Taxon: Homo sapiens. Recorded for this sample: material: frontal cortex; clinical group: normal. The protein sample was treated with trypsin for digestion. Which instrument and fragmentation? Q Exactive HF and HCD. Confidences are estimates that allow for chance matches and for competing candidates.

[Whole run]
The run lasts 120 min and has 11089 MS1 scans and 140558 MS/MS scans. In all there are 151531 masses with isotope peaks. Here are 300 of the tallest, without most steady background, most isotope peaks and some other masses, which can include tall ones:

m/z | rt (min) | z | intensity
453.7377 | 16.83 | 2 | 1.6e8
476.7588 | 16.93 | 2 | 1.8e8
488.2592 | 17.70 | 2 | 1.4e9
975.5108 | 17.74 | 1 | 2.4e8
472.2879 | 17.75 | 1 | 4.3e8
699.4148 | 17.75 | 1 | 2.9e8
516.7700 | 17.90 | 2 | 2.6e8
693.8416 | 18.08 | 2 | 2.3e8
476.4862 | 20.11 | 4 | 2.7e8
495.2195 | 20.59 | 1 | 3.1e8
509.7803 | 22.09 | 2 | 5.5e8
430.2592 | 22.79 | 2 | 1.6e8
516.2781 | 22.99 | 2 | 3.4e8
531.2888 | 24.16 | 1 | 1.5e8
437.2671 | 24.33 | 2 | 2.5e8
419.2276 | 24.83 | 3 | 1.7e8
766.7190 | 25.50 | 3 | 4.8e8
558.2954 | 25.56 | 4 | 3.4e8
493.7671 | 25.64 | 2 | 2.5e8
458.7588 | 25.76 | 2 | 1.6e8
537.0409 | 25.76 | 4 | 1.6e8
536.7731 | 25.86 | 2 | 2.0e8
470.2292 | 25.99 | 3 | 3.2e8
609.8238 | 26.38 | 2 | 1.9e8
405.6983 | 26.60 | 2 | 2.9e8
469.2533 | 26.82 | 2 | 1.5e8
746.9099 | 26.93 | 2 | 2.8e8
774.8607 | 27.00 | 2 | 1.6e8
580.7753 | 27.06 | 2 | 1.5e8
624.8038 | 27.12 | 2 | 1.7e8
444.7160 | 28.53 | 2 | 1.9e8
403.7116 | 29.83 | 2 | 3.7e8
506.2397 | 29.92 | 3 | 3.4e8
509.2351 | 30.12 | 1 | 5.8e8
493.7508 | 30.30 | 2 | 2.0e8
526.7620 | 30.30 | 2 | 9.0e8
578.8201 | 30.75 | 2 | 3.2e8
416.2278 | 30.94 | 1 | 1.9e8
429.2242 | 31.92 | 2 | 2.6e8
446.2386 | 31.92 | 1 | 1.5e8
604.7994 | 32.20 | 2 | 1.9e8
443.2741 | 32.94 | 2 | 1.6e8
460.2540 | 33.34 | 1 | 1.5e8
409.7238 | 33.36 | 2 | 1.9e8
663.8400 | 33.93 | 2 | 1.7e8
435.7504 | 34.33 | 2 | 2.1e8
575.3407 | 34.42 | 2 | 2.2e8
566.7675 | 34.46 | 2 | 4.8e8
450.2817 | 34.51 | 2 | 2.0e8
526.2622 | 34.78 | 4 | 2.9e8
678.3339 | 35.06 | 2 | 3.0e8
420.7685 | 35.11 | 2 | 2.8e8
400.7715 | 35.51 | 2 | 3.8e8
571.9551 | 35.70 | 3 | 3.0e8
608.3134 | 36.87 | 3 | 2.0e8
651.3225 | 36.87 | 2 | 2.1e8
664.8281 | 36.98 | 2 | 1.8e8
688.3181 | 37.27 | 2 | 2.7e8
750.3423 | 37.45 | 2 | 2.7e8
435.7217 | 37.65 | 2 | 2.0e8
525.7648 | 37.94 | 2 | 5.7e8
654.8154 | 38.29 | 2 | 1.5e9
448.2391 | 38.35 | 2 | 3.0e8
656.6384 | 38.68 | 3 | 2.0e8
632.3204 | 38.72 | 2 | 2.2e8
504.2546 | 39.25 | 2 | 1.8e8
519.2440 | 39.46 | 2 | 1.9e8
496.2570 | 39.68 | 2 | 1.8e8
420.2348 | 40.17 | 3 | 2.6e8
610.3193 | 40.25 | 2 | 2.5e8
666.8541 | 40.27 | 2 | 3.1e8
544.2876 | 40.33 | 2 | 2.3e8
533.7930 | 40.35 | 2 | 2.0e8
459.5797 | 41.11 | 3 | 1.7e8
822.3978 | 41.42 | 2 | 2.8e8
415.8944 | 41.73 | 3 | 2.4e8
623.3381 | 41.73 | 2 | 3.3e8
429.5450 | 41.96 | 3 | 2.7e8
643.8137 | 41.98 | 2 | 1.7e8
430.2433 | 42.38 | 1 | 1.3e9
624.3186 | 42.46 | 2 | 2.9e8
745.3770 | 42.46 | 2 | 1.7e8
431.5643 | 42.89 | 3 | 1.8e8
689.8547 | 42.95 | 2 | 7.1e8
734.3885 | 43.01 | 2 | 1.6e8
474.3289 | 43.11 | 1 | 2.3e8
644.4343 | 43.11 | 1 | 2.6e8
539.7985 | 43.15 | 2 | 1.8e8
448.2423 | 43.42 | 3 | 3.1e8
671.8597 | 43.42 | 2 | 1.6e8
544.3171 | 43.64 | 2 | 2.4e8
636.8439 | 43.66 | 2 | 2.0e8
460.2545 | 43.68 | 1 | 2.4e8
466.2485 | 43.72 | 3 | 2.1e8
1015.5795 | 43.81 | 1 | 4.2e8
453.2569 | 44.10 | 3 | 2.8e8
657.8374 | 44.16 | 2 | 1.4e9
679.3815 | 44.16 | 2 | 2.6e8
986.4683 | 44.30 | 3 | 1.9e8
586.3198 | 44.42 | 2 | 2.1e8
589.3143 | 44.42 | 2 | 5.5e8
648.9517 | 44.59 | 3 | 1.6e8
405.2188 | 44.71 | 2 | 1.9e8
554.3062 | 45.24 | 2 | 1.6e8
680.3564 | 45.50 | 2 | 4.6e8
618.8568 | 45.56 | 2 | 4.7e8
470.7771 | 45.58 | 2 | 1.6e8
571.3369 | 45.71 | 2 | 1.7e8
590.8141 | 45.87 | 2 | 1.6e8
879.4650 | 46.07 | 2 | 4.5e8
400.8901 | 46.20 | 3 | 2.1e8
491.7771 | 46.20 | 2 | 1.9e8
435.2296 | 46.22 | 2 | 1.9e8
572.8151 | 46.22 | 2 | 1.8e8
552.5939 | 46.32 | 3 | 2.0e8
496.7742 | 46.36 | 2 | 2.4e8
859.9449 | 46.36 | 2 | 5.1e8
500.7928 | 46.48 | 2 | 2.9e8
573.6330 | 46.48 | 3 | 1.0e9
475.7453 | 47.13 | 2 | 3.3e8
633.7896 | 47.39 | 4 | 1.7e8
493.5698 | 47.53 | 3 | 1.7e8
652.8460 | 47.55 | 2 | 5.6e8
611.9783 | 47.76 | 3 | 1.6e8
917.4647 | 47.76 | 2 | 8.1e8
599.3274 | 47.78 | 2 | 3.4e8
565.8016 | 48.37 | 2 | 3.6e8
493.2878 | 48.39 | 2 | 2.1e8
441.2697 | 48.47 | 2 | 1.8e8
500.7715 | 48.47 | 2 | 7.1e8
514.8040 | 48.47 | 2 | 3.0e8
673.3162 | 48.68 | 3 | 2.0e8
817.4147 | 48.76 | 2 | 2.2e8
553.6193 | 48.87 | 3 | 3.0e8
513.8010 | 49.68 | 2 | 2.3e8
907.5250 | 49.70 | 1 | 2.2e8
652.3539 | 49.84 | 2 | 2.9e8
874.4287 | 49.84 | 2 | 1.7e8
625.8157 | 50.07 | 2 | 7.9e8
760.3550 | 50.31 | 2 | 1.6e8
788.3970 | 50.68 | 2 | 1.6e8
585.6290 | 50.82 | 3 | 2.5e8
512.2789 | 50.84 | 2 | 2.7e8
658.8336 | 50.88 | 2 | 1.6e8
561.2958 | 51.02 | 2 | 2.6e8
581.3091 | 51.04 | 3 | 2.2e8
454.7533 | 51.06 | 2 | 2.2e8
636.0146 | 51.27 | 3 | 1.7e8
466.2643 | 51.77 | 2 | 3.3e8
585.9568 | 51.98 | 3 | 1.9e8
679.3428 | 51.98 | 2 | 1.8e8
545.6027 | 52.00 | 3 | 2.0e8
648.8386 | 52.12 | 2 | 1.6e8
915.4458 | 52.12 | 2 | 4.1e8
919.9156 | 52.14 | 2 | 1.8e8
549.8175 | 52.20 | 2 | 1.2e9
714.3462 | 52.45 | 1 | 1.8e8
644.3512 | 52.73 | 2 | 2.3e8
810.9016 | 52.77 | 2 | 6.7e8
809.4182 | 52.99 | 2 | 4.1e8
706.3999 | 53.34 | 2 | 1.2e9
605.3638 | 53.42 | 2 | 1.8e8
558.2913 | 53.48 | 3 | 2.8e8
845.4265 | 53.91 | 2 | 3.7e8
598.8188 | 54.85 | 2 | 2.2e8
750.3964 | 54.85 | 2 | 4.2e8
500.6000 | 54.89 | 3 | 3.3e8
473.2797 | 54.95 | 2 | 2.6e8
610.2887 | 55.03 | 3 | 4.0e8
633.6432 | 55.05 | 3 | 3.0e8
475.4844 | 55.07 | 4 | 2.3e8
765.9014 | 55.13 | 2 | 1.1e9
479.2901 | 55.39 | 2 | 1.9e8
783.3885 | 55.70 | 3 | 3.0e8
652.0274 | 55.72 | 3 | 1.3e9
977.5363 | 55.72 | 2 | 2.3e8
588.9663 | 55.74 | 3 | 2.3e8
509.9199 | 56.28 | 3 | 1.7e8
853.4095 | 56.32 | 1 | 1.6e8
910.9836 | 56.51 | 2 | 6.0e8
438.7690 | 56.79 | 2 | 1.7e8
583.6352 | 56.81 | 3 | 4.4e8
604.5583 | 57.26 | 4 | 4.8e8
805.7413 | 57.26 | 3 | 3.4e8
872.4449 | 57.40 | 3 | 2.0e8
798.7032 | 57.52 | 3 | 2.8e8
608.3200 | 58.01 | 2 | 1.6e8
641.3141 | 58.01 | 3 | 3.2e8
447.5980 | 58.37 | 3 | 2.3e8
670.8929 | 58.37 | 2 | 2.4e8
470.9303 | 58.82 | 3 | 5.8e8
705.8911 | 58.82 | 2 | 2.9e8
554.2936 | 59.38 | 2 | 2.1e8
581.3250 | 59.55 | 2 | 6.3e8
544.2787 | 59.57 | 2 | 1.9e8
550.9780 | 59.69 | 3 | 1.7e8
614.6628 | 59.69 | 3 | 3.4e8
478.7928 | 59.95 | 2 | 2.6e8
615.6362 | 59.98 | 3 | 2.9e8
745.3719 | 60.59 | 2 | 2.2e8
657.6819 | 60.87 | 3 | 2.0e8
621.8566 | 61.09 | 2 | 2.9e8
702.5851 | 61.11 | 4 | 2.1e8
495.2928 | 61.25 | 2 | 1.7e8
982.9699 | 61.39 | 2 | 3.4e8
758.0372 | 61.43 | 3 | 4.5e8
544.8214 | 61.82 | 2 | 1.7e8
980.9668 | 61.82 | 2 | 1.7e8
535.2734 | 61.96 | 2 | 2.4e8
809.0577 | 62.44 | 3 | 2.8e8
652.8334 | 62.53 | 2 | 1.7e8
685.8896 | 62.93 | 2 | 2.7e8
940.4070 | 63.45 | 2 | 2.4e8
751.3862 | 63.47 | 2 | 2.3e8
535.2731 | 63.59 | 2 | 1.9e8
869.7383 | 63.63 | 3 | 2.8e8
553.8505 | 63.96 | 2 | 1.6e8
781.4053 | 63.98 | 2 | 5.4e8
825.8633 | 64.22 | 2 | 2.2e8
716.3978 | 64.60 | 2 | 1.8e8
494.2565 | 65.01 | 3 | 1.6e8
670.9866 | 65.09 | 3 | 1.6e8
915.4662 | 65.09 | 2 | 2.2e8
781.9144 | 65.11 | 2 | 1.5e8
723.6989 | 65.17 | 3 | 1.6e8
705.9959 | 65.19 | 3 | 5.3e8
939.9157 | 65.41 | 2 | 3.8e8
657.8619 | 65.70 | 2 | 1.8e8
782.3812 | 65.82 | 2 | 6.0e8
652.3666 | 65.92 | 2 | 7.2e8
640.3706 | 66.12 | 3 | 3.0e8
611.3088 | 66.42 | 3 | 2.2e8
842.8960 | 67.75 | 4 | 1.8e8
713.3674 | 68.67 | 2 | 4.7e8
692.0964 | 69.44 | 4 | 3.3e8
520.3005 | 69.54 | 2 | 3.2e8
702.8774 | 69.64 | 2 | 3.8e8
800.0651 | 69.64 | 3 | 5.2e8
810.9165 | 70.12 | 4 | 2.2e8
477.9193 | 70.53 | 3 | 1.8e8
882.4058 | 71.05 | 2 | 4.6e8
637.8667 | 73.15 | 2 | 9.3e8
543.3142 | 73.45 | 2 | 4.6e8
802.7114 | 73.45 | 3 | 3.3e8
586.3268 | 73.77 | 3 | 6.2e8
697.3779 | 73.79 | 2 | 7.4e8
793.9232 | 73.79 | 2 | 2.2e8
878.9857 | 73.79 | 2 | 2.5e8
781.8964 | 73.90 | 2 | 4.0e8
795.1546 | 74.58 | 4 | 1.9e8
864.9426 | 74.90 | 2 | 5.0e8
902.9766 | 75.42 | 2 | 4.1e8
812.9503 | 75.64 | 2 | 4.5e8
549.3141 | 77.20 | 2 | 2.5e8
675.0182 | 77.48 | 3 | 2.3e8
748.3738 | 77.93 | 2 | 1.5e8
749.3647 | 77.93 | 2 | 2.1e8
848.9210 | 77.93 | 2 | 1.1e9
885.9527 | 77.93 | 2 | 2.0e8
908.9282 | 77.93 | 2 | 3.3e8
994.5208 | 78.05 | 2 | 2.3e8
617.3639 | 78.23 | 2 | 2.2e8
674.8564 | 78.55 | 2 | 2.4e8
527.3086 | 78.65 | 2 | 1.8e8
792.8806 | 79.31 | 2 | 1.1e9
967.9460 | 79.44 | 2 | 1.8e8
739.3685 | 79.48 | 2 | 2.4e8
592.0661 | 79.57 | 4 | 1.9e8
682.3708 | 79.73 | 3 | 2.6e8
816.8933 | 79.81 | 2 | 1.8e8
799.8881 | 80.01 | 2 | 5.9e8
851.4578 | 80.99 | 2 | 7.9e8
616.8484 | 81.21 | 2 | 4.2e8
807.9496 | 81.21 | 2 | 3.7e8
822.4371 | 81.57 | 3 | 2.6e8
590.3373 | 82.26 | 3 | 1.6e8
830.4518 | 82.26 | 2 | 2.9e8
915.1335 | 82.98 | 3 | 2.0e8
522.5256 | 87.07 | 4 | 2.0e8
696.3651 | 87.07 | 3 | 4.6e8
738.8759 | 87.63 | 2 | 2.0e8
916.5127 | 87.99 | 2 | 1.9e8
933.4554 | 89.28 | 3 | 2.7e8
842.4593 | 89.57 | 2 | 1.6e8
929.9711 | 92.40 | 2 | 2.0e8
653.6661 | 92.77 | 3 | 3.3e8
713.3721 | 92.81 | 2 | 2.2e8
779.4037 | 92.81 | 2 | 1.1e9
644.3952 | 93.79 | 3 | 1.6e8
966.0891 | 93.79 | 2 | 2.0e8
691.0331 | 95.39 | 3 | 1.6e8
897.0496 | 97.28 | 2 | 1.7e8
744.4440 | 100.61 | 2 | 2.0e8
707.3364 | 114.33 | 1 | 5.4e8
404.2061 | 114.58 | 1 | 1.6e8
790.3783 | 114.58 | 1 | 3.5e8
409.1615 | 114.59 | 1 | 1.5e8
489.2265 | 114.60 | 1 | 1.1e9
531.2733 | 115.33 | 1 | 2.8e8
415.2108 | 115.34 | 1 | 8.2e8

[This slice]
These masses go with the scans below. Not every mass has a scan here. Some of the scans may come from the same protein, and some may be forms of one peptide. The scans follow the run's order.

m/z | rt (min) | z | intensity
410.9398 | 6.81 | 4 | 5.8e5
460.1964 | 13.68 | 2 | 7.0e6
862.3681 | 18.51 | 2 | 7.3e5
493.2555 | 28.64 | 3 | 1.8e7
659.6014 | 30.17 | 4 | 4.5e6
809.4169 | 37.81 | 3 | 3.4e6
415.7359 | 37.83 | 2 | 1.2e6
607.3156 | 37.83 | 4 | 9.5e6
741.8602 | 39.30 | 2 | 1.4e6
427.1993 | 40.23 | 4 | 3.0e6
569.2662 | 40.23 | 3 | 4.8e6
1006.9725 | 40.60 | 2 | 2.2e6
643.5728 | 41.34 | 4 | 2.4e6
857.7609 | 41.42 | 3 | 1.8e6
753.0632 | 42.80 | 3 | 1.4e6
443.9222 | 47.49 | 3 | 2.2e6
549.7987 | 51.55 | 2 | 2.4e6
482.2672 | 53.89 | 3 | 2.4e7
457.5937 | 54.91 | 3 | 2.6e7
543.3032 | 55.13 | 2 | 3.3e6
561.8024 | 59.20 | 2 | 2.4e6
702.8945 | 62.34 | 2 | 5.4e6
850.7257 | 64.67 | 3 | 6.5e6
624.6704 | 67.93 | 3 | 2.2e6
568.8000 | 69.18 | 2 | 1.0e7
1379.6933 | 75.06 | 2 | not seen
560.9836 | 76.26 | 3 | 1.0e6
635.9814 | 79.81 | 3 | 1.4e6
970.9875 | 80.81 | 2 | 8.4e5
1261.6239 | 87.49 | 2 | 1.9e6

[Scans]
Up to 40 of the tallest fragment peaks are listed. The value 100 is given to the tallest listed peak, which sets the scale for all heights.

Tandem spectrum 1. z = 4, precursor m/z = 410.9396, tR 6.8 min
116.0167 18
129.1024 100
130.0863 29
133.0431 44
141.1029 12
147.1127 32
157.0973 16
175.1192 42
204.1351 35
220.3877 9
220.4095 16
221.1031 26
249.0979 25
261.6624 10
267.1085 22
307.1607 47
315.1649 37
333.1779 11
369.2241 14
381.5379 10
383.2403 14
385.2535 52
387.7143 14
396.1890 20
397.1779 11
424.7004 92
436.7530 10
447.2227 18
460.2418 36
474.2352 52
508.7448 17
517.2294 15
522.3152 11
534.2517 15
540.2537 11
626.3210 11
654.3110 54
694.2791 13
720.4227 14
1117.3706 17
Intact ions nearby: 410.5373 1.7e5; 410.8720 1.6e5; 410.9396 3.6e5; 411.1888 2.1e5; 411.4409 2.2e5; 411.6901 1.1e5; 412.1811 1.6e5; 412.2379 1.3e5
Fragment ions:
147.11	y1
204.14	y2
333.18	y3
447.22	y4
534.25	y5
694.28	y6
397.18	y7++
654.31	b5
396.19	b6++
424.70	b7++
474.24	b8++
129.10	y1-H2O
130.09	y1-NH3
315.16	y3-H2O
517.23	y5-NH3
626.32	a5
157.10	int GV
133.04	immonium C(cam)
Rank 1: RIC[Carbamidomethyl]SHHGVC[Carbamidomethyl]SNEGK
Match confidence: 99%

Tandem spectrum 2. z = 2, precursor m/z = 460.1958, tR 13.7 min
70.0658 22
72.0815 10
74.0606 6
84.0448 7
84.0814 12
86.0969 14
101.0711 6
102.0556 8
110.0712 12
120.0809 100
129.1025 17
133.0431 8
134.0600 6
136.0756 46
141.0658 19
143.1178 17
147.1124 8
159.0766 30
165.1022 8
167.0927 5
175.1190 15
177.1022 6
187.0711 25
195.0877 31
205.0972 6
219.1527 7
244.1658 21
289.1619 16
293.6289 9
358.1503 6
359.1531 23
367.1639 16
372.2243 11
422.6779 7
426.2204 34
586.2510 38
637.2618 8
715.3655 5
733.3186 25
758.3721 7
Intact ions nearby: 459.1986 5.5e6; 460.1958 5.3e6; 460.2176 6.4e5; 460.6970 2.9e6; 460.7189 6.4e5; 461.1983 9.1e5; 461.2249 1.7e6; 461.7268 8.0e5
Fragment ions:
175.12	y1
289.16	y2
426.22	y3
586.25	y4
293.63	y4++
733.32	y5
367.16	y5++
187.07	b2
422.68	y6-H2O++
159.08	a2
84.04	immonium E-H2O
102.06	immonium E
110.07	immonium H
120.08	immonium F
133.04	immonium C(cam)
Rank 1: GEFC[Carbamidomethyl]HNR
Match confidence: 98%

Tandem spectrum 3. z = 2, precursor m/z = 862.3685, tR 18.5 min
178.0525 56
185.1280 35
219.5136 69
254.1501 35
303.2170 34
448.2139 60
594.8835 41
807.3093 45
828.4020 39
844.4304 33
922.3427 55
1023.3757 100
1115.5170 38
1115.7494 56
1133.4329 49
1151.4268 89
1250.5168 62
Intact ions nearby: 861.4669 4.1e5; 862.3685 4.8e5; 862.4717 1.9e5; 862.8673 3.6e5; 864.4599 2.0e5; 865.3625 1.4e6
Fragment ions:
448.21	y4
807.31	y7
922.34	y8
1023.38	y9
1151.43	y10
1250.52	y11
185.13	b2
1133.43	y10-H2O
Rank 1: IADSSVQTDDEDGESR
Match confidence: 90%

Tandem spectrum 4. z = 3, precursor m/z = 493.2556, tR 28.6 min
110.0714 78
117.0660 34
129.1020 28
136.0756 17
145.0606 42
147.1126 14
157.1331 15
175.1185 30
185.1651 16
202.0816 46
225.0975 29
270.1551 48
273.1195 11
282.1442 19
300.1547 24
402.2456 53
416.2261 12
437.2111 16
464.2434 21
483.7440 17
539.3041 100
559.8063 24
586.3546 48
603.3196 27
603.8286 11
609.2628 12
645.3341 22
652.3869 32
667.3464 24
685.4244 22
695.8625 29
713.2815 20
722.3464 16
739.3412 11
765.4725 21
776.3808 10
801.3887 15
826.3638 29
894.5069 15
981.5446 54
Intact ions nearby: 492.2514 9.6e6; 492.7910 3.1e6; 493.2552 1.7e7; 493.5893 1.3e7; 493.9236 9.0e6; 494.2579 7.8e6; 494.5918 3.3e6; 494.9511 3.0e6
Fragment ions:
175.12	y1
402.25	y3
539.30	y4
270.16	y4++
652.39	y5
765.47	y6
894.51	y7
981.54	y8
559.81	y9++
603.32	y10++
667.35	y12++
695.86	y13++
464.24	y13+++
145.06	b2
202.08	b3
273.12	b4
713.28	b8
826.36	b9
117.07	a2
225.10	int SH
110.07	immonium H
Rank 1: SGGASHSELIHNLR
Match confidence: 99%

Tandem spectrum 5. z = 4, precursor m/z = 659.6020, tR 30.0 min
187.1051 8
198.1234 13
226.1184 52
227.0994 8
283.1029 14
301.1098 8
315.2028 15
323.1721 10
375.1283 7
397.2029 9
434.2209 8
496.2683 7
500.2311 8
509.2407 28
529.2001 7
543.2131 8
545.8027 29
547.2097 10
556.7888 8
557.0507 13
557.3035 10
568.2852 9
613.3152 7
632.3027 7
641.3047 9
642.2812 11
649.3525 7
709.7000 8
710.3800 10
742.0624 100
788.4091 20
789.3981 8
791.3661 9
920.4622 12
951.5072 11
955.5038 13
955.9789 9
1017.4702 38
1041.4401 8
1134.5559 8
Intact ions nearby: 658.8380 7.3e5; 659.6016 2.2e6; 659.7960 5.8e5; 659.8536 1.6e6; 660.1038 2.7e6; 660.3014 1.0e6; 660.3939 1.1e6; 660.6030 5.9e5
Fragment ions:
315.20	y3
545.80	y11++
788.41	y16++
951.51	y19++
742.06	y22+++
187.11	b2
226.12	int PAG
323.17	int PQP
Rank 1: VSPQPPQPTKPSTAEPRPPAGEAPAK
Match confidence: 90%

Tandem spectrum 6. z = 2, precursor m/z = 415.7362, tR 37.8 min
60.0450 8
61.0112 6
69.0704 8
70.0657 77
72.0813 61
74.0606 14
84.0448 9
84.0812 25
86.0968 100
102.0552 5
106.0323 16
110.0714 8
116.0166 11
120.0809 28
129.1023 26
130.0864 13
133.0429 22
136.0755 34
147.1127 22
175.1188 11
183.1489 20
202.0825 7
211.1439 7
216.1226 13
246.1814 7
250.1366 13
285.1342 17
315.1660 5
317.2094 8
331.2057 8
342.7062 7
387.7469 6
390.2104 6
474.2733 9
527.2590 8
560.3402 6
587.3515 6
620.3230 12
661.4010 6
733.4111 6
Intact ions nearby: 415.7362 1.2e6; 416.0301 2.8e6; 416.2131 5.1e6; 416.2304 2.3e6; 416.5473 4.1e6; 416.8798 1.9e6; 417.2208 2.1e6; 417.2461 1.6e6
Fragment ions:
147.11	y1
620.32	y5
733.41	y6
211.14	b2
129.10	y1-H2O
130.09	y1-NH3
183.15	a2
70.07	immonium P
74.06	immonium T
84.04	immonium E-H2O
84.08	immonium K-NH3
86.10	immonium L/I
102.06	immonium E
Rank 1: PLTDKEK
Match confidence: 55%

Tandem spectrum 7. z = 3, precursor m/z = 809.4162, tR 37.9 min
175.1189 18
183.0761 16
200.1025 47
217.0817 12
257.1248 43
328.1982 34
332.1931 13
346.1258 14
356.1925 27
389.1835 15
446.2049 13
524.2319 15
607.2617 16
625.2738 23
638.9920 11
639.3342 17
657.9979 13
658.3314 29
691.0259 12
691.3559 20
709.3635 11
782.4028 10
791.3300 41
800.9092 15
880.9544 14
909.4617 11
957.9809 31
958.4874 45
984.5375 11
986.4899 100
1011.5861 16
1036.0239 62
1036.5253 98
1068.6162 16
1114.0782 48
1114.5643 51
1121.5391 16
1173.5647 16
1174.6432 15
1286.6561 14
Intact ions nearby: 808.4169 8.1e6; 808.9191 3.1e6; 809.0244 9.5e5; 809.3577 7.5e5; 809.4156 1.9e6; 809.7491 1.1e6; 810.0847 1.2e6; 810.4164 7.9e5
Fragment ions:
175.12	y1
984.54	y9
880.95	y15++
909.46	y16++
957.98	y17++
986.49	y18++
1036.02	y19++
1114.08	y21++
200.10	b2
257.12	b3
356.19	b4
183.08	b2-NH3
328.20	a4
389.18	int YPQ
446.20	int YPQG
958.49	y17++ M+1
1036.53	y19++ M+1
Rank 1: AQGVVGPGPHEEQRPYPQGLPGR
Match confidence: 90%

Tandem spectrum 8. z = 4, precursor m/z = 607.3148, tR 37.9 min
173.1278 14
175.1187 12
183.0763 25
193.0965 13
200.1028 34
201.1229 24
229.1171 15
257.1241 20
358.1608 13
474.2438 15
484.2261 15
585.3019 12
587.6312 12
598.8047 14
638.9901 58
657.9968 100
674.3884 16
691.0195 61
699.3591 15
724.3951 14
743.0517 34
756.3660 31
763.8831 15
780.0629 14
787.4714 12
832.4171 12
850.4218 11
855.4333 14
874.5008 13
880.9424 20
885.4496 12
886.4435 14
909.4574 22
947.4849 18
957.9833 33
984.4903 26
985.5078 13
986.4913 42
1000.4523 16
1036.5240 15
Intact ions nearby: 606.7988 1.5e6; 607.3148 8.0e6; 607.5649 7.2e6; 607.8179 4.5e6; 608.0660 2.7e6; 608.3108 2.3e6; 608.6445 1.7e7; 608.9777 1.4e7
The same neutral mass as scan 7, in a different charge state and at about the same time. Shared peaks include that scan's b2, b3, y1, y15++, y16++, y17++ and y18++.
Fragment ions:
175.12	y1
763.88	y13++
832.42	y14++
880.94	y15++
587.63	y15+++
909.46	y16++
957.98	y17++
638.99	y17+++
986.49	y18++
658.00	y18+++
691.02	y19+++
743.05	y21+++
200.10	b2
257.12	b3
183.08	b2-NH3
Rank 1: AQGVVGPGPHEEQRPYPQGLPGR
Match confidence: 99%

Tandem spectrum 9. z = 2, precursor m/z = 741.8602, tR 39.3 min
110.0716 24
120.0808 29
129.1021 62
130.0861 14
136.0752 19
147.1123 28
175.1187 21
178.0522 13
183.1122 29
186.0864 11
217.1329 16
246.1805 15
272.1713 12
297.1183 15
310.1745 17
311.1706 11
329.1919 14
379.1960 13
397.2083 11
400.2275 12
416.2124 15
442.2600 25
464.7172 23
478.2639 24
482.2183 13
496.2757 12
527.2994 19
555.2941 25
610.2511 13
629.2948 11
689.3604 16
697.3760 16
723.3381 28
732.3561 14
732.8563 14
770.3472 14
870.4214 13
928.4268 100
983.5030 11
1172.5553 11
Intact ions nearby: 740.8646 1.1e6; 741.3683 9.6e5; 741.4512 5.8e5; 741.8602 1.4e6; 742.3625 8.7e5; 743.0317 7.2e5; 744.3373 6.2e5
Fragment ions:
175.12	y1
329.19	y3
400.23	y4
928.43	y9
464.72	y9++
1172.56	y11
311.17	b3
555.29	b5
527.30	a5
732.86	prec-H2O++
120.08	immonium F
Rank 1: [Gln->pyro-Glu]-QKAPFPAAC[Carbamidomethyl]EAPGR
Match confidence: 90%

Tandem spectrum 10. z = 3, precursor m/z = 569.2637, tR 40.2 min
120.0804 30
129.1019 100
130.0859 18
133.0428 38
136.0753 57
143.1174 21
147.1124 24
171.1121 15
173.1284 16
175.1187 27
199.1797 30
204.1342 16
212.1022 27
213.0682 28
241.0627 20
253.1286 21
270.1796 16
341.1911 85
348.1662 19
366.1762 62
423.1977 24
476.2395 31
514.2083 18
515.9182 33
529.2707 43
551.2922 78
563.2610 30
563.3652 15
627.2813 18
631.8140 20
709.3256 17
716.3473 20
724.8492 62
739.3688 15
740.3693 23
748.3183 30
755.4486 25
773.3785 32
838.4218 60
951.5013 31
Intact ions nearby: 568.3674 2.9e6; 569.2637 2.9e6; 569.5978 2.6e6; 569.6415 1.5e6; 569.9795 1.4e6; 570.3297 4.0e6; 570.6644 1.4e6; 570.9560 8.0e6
Fragment ions:
147.11	y1
563.37	y4
838.42	y6
951.50	y7
631.81	y10++
724.85	y12++
773.38	y13++
515.92	y13+++
129.10	y1-H2O
130.09	y1-NH3
133.04	a1
563.26	prec-H2O+++
120.08	immonium F
Rank 1: C[Carbamidomethyl]PGESSHIC[Carbamidomethyl]DFIRK
Match confidence: 99%

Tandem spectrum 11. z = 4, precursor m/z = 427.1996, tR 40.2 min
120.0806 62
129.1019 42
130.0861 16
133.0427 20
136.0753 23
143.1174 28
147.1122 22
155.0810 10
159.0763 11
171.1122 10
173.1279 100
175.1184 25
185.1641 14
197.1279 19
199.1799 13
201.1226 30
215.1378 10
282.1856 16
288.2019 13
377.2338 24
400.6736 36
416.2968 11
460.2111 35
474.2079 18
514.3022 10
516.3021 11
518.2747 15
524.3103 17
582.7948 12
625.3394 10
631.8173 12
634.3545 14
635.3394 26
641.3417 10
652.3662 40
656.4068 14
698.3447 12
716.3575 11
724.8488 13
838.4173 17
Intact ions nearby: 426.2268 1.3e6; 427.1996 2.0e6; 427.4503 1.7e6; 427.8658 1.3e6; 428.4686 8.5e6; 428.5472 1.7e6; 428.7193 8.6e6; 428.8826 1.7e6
The same neutral mass as scan 10, at another charge and at about the same time. Shared peaks include that scan's y1, y6, y10++ and y12++.
Fragment ions:
147.11	y1
416.30	y3
282.19	y4++
838.42	y6
631.82	y10++
724.85	y12++
129.10	y1-H2O
130.09	y1-NH3
133.04	a1
120.08	immonium F
Rank 1: C[Carbamidomethyl]PGESSHIC[Carbamidomethyl]DFIRK
Match confidence: 90%

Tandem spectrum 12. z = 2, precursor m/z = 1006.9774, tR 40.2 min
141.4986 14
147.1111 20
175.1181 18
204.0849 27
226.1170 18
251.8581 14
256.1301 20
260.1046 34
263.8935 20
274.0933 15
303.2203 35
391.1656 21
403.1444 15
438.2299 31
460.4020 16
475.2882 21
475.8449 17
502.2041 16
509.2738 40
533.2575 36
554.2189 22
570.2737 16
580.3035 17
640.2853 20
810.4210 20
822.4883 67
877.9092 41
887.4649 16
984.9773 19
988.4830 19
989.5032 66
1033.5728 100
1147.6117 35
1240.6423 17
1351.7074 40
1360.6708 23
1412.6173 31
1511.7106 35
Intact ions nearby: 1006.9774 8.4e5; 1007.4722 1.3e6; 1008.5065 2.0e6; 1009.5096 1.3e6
Fragment ions:
147.11	y1
475.29	y4
822.49	y7
1033.57	y9
1147.61	y10
1351.71	y12
1511.71	y13
260.10	b2
502.20	b4
Rank 1: VC[Carbamidomethyl]NQC[Carbamidomethyl]GFNPNPHLTQVK
Match confidence: 99%

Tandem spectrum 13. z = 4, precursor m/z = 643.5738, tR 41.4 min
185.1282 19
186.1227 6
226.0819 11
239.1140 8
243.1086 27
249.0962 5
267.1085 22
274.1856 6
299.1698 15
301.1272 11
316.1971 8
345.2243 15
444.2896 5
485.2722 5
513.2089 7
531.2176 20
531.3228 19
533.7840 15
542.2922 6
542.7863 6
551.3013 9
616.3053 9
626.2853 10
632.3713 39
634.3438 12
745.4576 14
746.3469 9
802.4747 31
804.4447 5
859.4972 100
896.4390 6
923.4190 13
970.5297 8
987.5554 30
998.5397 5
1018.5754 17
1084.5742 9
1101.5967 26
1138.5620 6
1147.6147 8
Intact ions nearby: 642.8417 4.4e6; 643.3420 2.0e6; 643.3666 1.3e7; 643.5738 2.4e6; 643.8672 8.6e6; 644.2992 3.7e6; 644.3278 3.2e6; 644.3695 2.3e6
Fragment ions:
923.42	y8
626.29	b13++
Rank 1: AVPEAPKGGEAEDLVGKPYSQDASR
Match confidence: 60%

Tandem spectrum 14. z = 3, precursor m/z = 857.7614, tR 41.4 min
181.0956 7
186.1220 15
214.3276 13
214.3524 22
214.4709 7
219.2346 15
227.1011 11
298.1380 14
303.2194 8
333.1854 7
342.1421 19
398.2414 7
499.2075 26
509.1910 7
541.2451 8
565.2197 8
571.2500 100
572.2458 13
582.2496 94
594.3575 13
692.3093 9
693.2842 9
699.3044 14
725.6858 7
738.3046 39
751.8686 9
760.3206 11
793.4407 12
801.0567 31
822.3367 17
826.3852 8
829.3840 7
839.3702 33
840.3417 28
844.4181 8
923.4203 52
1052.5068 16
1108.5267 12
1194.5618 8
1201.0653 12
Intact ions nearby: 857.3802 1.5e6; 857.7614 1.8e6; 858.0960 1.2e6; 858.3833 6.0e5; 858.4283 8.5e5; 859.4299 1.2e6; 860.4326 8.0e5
Fragment ions:
333.19	y3
826.39	y7
923.42	y8
1108.53	y10
1052.51	y20++
1201.07	y23++
801.06	y23+++
751.87	b16-H2O++
Rank 1: AVPEAPKGGEAEDLVGKPYSQDASR
Match confidence: 90%

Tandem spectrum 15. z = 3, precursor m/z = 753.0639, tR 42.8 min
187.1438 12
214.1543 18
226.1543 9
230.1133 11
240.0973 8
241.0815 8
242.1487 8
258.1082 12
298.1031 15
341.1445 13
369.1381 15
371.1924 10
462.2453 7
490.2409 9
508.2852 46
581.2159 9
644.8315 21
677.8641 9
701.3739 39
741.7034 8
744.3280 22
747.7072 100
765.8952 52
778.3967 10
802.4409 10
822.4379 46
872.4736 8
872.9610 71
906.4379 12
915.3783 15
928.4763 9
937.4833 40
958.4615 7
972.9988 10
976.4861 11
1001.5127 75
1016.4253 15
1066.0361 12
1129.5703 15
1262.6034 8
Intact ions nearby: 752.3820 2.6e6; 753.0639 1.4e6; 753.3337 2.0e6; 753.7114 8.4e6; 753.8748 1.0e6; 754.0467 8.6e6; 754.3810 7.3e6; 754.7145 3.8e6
Fragment ions:
1129.57	y11
677.86	y13++
976.49	b18++
187.14	a2
Rank 1: TLQ[Deamidated]RSLSDPKPLSPTAEESAK as its M+1 isotope
Match confidence: 40%
Next best: TLQRSLSDPKPLSPTAEESAK as its M+2 isotope, probability 15%
Either deamidation, or the instrument picked a heavier isotope.

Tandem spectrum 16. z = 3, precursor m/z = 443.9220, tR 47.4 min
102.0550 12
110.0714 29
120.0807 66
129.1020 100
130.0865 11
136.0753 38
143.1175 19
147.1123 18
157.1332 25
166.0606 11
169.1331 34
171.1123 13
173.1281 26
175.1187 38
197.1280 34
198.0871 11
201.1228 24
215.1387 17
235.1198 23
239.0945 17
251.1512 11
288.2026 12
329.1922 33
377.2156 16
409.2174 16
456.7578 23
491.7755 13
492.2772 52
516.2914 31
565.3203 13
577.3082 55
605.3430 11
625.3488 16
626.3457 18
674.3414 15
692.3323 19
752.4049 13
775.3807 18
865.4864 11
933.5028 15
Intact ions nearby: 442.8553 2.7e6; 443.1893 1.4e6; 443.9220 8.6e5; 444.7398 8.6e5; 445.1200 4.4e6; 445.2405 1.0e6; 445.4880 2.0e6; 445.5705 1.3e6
Fragment ions:
175.12	y1
409.22	y3
577.31	y5
692.33	y6
565.32	y10++
377.22	y10+++
201.12	b2
173.13	a2
120.08	immonium F
Rank 1: ISPVLKDPASFR
Match confidence: 99%

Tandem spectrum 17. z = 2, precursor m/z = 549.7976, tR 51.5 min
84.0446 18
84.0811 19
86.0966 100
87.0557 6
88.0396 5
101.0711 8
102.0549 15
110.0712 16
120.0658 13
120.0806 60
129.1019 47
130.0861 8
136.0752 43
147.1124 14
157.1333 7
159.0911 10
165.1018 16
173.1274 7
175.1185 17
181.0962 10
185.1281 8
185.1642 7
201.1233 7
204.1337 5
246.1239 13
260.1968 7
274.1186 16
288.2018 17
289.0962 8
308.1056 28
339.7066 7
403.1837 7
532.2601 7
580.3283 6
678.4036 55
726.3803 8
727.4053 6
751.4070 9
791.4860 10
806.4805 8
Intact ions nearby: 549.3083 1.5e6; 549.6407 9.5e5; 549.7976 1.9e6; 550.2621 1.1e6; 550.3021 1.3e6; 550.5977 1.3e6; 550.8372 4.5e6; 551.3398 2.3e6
Fragment ions:
175.12	y1
288.20	y2
678.40	y6
339.71	y6++
791.49	y7
308.11	b2
86.10	immonium L/I
110.07	immonium H
120.08	immonium F
Rank 1: FC[Carbamidomethyl]IPVHGIR
Match confidence: 95%

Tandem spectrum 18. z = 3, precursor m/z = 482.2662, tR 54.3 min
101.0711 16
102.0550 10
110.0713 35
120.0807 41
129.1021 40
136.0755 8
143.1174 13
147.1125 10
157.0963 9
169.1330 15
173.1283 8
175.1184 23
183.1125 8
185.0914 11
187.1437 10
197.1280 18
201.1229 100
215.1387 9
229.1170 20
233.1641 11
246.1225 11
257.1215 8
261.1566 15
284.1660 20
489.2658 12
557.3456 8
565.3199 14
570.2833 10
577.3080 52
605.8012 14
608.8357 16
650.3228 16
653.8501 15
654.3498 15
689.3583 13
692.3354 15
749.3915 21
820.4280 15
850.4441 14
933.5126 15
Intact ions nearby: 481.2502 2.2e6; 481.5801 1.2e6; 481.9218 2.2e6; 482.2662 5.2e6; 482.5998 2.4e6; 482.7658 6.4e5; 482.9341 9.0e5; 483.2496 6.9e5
Compared with scan 16, this peptide measures about 115.03 Da heavier. The peaks in common include that scan's y1, y5, y6 and y10++.
Fragment ions:
175.12	y1
577.31	y5
692.34	y6
820.43	y7
933.51	y8
565.32	y10++
608.84	y11++
229.12	b2
201.12	a2
157.10	int SP-CO
169.13	int PV-CO
185.09	int SP
197.13	int PV
120.08	immonium F
Rank 1: DISPVLKDPASFR
Match confidence: 99%

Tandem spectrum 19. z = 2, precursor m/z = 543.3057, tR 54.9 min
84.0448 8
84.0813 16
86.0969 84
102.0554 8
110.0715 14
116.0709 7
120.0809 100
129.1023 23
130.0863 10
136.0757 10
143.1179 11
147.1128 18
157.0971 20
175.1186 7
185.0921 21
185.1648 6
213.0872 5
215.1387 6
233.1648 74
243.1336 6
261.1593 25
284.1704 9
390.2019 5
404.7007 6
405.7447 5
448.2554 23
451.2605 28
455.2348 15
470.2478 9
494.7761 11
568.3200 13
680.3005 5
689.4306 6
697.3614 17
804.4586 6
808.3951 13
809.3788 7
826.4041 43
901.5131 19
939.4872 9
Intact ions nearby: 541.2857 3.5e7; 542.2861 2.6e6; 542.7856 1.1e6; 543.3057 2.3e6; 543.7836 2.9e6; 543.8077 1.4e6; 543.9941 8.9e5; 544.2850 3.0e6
Fragment ions:
147.11	y1
448.26	y4
689.43	y6
804.46	y7
901.51	y8
451.26	y8++
494.78	y9++
185.09	b2
939.49	b9
470.25	b9++
129.10	y1-H2O
130.09	y1-NH3
157.10	a2
213.09	int PD
84.08	immonium K-NH3
86.10	immonium L/I
120.08	immonium F
Rank 1: PSPDKLPGFK
Match confidence: 99%

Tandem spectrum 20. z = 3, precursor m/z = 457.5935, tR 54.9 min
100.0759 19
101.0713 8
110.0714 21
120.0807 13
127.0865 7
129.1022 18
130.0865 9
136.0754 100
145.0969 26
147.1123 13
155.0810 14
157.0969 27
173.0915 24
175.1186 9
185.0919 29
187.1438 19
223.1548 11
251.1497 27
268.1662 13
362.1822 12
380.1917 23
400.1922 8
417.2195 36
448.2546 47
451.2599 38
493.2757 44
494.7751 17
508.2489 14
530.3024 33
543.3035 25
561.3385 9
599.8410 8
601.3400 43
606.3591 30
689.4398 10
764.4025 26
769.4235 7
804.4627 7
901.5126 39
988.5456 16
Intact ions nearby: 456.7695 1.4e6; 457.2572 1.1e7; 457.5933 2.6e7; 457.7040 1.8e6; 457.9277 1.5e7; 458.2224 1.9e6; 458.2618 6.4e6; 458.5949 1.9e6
Compared with scan 19, this peptide measures about 285.16 Da heavier. The peaks in common include scan 19's y1, y4, y6, y7, y8, y8++ and y9++.
Fragment ions:
147.11	y1
448.25	y4
561.34	y5
689.44	y6
804.46	y7
901.51	y8
451.26	y8++
988.55	y9
494.78	y9++
543.30	y10++
599.84	y11++
173.09	b2
129.10	y1-H2O
130.09	y1-NH3
155.08	b2-H2O
268.17	b3-H2O
145.10	a2
157.10	int PS-CO
185.09	int PS
120.08	immonium F
Rank 1: ATLPSPDKLPGFK
Match confidence: 99%

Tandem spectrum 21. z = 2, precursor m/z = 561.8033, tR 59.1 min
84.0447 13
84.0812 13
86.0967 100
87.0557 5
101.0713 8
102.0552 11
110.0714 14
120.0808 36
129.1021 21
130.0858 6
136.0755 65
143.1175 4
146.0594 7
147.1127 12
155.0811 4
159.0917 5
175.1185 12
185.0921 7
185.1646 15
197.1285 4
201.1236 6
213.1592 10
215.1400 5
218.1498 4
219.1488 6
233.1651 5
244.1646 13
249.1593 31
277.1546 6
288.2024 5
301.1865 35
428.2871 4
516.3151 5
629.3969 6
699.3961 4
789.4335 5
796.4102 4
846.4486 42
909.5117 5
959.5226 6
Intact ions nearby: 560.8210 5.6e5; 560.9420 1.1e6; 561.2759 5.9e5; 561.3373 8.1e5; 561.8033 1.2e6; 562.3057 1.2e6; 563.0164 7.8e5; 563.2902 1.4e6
Fragment ions:
175.12	y1
288.20	y2
516.32	y4
629.40	y5
789.43	y6
846.45	y7
277.15	b2
249.16	a2
185.16	int VL-CO
213.16	int VL
84.04	immonium E-H2O
86.10	immonium L/I
102.06	immonium E
136.08	immonium Y
Rank 1: YLGC[Carbamidomethyl]IEVLR
Match confidence: 99%

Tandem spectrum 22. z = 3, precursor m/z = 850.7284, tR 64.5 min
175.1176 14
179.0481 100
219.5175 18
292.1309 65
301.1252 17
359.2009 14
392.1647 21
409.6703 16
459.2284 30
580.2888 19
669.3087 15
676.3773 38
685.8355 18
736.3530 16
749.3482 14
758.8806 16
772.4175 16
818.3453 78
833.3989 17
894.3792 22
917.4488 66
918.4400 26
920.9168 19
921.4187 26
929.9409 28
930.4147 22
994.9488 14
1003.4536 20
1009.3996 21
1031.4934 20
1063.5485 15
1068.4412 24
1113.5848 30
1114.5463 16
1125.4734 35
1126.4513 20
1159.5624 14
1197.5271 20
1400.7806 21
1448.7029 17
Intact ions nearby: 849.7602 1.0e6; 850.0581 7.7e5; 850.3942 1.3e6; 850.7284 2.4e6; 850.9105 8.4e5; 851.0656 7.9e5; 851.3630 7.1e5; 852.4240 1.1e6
Fragment ions:
175.12	y1
392.16	y3
818.35	y7
409.67	y7++
1068.44	y9
1125.47	y10
1197.53	b10
1003.45	y18-NH3++
736.35	b6-H2O
Rank 1: FYSKLDQEDALLGSYPVDDGC[Carbamidomethyl]R as its M+2 isotope
Match confidence: 90%

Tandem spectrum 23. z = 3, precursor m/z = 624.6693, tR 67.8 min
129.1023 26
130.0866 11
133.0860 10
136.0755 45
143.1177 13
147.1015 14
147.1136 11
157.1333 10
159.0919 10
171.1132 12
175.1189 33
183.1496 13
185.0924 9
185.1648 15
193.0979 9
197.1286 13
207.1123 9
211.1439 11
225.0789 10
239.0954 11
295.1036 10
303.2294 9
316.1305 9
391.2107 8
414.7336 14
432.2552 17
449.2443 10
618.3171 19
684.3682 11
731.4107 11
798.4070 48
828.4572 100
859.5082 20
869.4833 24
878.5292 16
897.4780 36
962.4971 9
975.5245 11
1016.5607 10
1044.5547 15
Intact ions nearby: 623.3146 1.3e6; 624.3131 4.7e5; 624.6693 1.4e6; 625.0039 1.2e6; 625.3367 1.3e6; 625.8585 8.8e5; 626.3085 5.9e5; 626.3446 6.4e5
Fragment ions:
175.12	y1
432.26	y4
618.32	y6
731.41	y7
828.46	y8
414.73	y8++
975.52	y9
684.37	b6
798.41	b7
897.48	b8
449.24	b8++
1044.55	b9
869.48	a8
183.15	int PL-CO
211.14	int PL
Rank 1: ERPTSLNVFPLADGTVR
Match confidence: 99%

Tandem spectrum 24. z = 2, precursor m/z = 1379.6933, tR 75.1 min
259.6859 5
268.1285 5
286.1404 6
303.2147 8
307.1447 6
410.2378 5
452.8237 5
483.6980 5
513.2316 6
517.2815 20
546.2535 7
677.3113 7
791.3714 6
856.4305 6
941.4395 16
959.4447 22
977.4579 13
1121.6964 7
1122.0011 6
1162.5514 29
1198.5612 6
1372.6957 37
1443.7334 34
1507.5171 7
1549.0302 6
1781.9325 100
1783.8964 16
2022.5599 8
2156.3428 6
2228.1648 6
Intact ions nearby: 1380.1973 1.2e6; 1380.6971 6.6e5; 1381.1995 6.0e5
Fragment ions:
307.14	y2
517.28	y4
677.31	y5
1162.55	y10
1372.70	y12
1443.73	y13
1781.93	y16
2228.16	y20
977.46	b10
513.23	b6-H2O
959.44	b10-H2O
268.13	int STP-H2O
286.14	int STP
410.24	int PQIA
546.25	int PTSPY
Rank 1: GSTPTSPYSVPQIAPLPSSTLC[Carbamidomethyl]PIC[Carbamidomethyl]K
Match confidence: 90%

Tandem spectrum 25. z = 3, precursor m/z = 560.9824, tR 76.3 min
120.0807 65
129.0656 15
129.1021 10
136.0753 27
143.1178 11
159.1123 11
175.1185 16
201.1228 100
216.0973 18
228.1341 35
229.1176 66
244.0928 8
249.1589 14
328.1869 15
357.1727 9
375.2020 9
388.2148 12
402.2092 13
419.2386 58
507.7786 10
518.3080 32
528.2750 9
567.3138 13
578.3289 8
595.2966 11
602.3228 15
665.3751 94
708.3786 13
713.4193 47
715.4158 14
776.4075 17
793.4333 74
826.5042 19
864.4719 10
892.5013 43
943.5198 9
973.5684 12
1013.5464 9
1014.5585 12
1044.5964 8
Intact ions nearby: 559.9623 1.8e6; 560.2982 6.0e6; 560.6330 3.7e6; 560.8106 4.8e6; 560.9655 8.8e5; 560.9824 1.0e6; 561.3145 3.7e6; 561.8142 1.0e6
Fragment ions:
175.12	y1
602.32	y5
715.42	y6
943.52	y8
528.28	b5
143.12	a1
Rank 1: [Carbamidomethyl]-LAGTQPLEVLEAVQR
Match confidence: 35%

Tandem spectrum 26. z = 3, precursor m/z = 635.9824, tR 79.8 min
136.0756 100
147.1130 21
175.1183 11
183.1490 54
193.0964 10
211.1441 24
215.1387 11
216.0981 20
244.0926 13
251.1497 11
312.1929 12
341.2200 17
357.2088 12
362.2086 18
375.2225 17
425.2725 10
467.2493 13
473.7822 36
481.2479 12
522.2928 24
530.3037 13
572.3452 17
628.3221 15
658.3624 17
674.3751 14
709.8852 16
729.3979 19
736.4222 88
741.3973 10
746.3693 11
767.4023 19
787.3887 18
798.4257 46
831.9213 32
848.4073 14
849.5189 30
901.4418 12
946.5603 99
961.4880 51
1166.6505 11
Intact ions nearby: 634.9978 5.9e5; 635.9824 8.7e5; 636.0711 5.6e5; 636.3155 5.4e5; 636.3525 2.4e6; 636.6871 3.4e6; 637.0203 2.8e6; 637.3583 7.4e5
Fragment ions:
175.12	y1
530.30	y5
658.36	y6
729.40	y7
674.38	y13++
709.89	y14++
767.40	y15++
831.92	y16++
244.09	b2
216.10	a2
Rank 1: NEEDAAELVALAQAVNAR with a sodium ion in place of a proton (+21.982 Da); the site is not settled
Match confidence: 40%

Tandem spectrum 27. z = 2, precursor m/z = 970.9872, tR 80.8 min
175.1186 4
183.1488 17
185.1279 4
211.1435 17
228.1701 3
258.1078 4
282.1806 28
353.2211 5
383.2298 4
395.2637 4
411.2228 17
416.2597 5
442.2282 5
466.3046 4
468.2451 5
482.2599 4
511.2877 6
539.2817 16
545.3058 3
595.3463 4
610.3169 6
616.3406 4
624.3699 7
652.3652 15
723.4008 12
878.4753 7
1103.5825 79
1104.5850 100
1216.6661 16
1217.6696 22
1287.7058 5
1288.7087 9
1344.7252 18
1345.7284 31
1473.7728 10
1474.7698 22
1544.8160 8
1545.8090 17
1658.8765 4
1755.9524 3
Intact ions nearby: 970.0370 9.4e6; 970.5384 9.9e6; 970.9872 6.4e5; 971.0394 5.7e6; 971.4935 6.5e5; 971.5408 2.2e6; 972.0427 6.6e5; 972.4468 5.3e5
Fragment ions:
175.12	y1
Rank 1: [Carbamidomethyl]-NEEDAAELVALAQAVNAR
Match confidence: 25%
Next best: EHERWLAMC[Carbamidomethyl]IQALQR, probability 5%
More than one sequence is compatible with the scan.

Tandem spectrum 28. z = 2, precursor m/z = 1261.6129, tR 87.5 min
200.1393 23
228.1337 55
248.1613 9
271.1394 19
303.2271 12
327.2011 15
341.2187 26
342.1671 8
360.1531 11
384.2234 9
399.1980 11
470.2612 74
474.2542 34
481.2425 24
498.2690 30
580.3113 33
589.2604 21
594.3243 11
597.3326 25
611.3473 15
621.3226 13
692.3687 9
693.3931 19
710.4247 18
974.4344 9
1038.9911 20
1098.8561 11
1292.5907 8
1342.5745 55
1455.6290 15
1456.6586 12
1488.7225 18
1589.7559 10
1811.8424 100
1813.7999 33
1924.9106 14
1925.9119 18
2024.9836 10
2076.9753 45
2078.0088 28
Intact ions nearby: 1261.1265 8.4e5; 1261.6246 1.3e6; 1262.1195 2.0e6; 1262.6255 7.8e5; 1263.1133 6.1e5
Fragment ions:
470.26	y4
974.43	y9
1811.84	y16
1924.91	y17
271.14	b3
399.20	b4
498.27	b5
597.33	b6
710.42	b7
481.24	b5-NH3
580.31	b6-NH3
693.39	b7-NH3
200.14	int VQ-CO
228.13	int VQ
327.20	int VQV
1925.91	y17 M+1
Rank 1: GNVQVVIPFLTESYSSSQDPPEK as its M+1 isotope
Match confidence: 60%
Next best: GNVQVVIPFLTESYSSSQ[Deamidated]DPPEK, probability 15%
Either deamidation, or the instrument picked a heavier isotope.

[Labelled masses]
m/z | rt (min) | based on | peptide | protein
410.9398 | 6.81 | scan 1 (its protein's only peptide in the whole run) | RIC[Carbamidomethyl]SHHGVC[Carbamidomethyl]SNEGK | ADAM11 (rests on one peptide)
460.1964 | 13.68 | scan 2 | GEFC[Carbamidomethyl]HNR | UBA1
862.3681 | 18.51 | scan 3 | IADSSVQTDDEDGESR | BSN
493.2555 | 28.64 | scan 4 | SGGASHSELIHNLR | PCMT1
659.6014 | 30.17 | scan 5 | VSPQPPQPTKPSTAEPRPPAGEAPAK | BSN
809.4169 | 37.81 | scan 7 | AQGVVGPGPHEEQRPYPQGLPGR | BSN
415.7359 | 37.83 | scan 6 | PLTDKEK (uncertain) | PCMT1, if the peptide is right
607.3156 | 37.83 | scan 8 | AQGVVGPGPHEEQRPYPQGLPGR | BSN
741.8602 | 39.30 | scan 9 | [Gln->pyro-Glu]-QKAPFPAAC[Carbamidomethyl]EAPGR | BSN
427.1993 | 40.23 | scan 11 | C[Carbamidomethyl]PGESSHIC[Carbamidomethyl]DFIRK | PPT1
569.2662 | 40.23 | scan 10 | C[Carbamidomethyl]PGESSHIC[Carbamidomethyl]DFIRK | PPT1
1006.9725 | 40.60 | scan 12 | VC[Carbamidomethyl]NQC[Carbamidomethyl]GFNPNPHLTQVK | BSN
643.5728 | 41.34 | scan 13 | AVPEAPKGGEAEDLVGKPYSQDASR (uncertain) | BSN, if the peptide is right
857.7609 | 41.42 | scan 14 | AVPEAPKGGEAEDLVGKPYSQDASR | BSN
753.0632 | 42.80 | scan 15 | TLQ[Deamidated]RSLSDPKPLSPTAEESAK as its M+1 isotope (only a guess) | BSN, if the peptide is right
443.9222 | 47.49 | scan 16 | ISPVLKDPASFR | APRT
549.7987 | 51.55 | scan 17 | FC[Carbamidomethyl]IPVHGIR | IMPA1
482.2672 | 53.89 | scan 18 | DISPVLKDPASFR | APRT
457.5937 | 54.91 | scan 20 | ATLPSPDKLPGFK | UBA1
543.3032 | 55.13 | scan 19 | PSPDKLPGFK | UBA1
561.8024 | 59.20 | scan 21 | YLGC[Carbamidomethyl]IEVLR | SHC3
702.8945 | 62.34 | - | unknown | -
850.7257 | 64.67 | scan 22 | FYSKLDQEDALLGSYPVDDGC[Carbamidomethyl]R as its M+2 isotope | TBCB
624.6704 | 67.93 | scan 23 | ERPTSLNVFPLADGTVR | MAPK8IP3
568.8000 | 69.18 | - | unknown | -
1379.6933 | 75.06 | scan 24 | GSTPTSPYSVPQIAPLPSSTLC[Carbamidomethyl]PIC[Carbamidomethyl]K | BSN
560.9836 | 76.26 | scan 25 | [Carbamidomethyl]-LAGTQPLEVLEAVQR (only a guess) | UBA1, if the peptide is right
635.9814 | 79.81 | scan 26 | NEEDAAELVALAQAVNAR and a sodium ion in place of a proton (+21.982 Da), position not fixed by the fragments (only a guess) | UBA1, if the peptide is right
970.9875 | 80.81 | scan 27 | [Carbamidomethyl]-NEEDAAELVALAQAVNAR (only a guess) | UBA1, if the peptide is right
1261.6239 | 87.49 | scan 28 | GNVQVVIPFLTESYSSSQDPPEK as its M+1 isotope (uncertain) | UBA1, if the peptide is right

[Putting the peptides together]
- Scans 2, 19 and 20: 3 peptides of Ubiquitin-like modifier-activating enzyme 1 (UBA1, P22314). These scans cover residues 176-182 and 831-843 of its 1058 residues. Scans 25, 26, 27 and 28 may belong here too.
- Scans 3, 5, 7, 8, 9, 12, 14 and 24: 7 peptides of Protein bassoon (BSN, Q9UPA5). These scans cover residues 149-174, 197-213, 302-327, 651-675, 1957-1979, 2473-2486 and 2580-2595 of its 3926 residues. Scans 13 and 15 may belong here too.
- Scans 16 and 18: 2 peptides of Adenine phosphoribosyltransferase (APRT, P07741). These scans cover residues 28-40 of its 180 residues.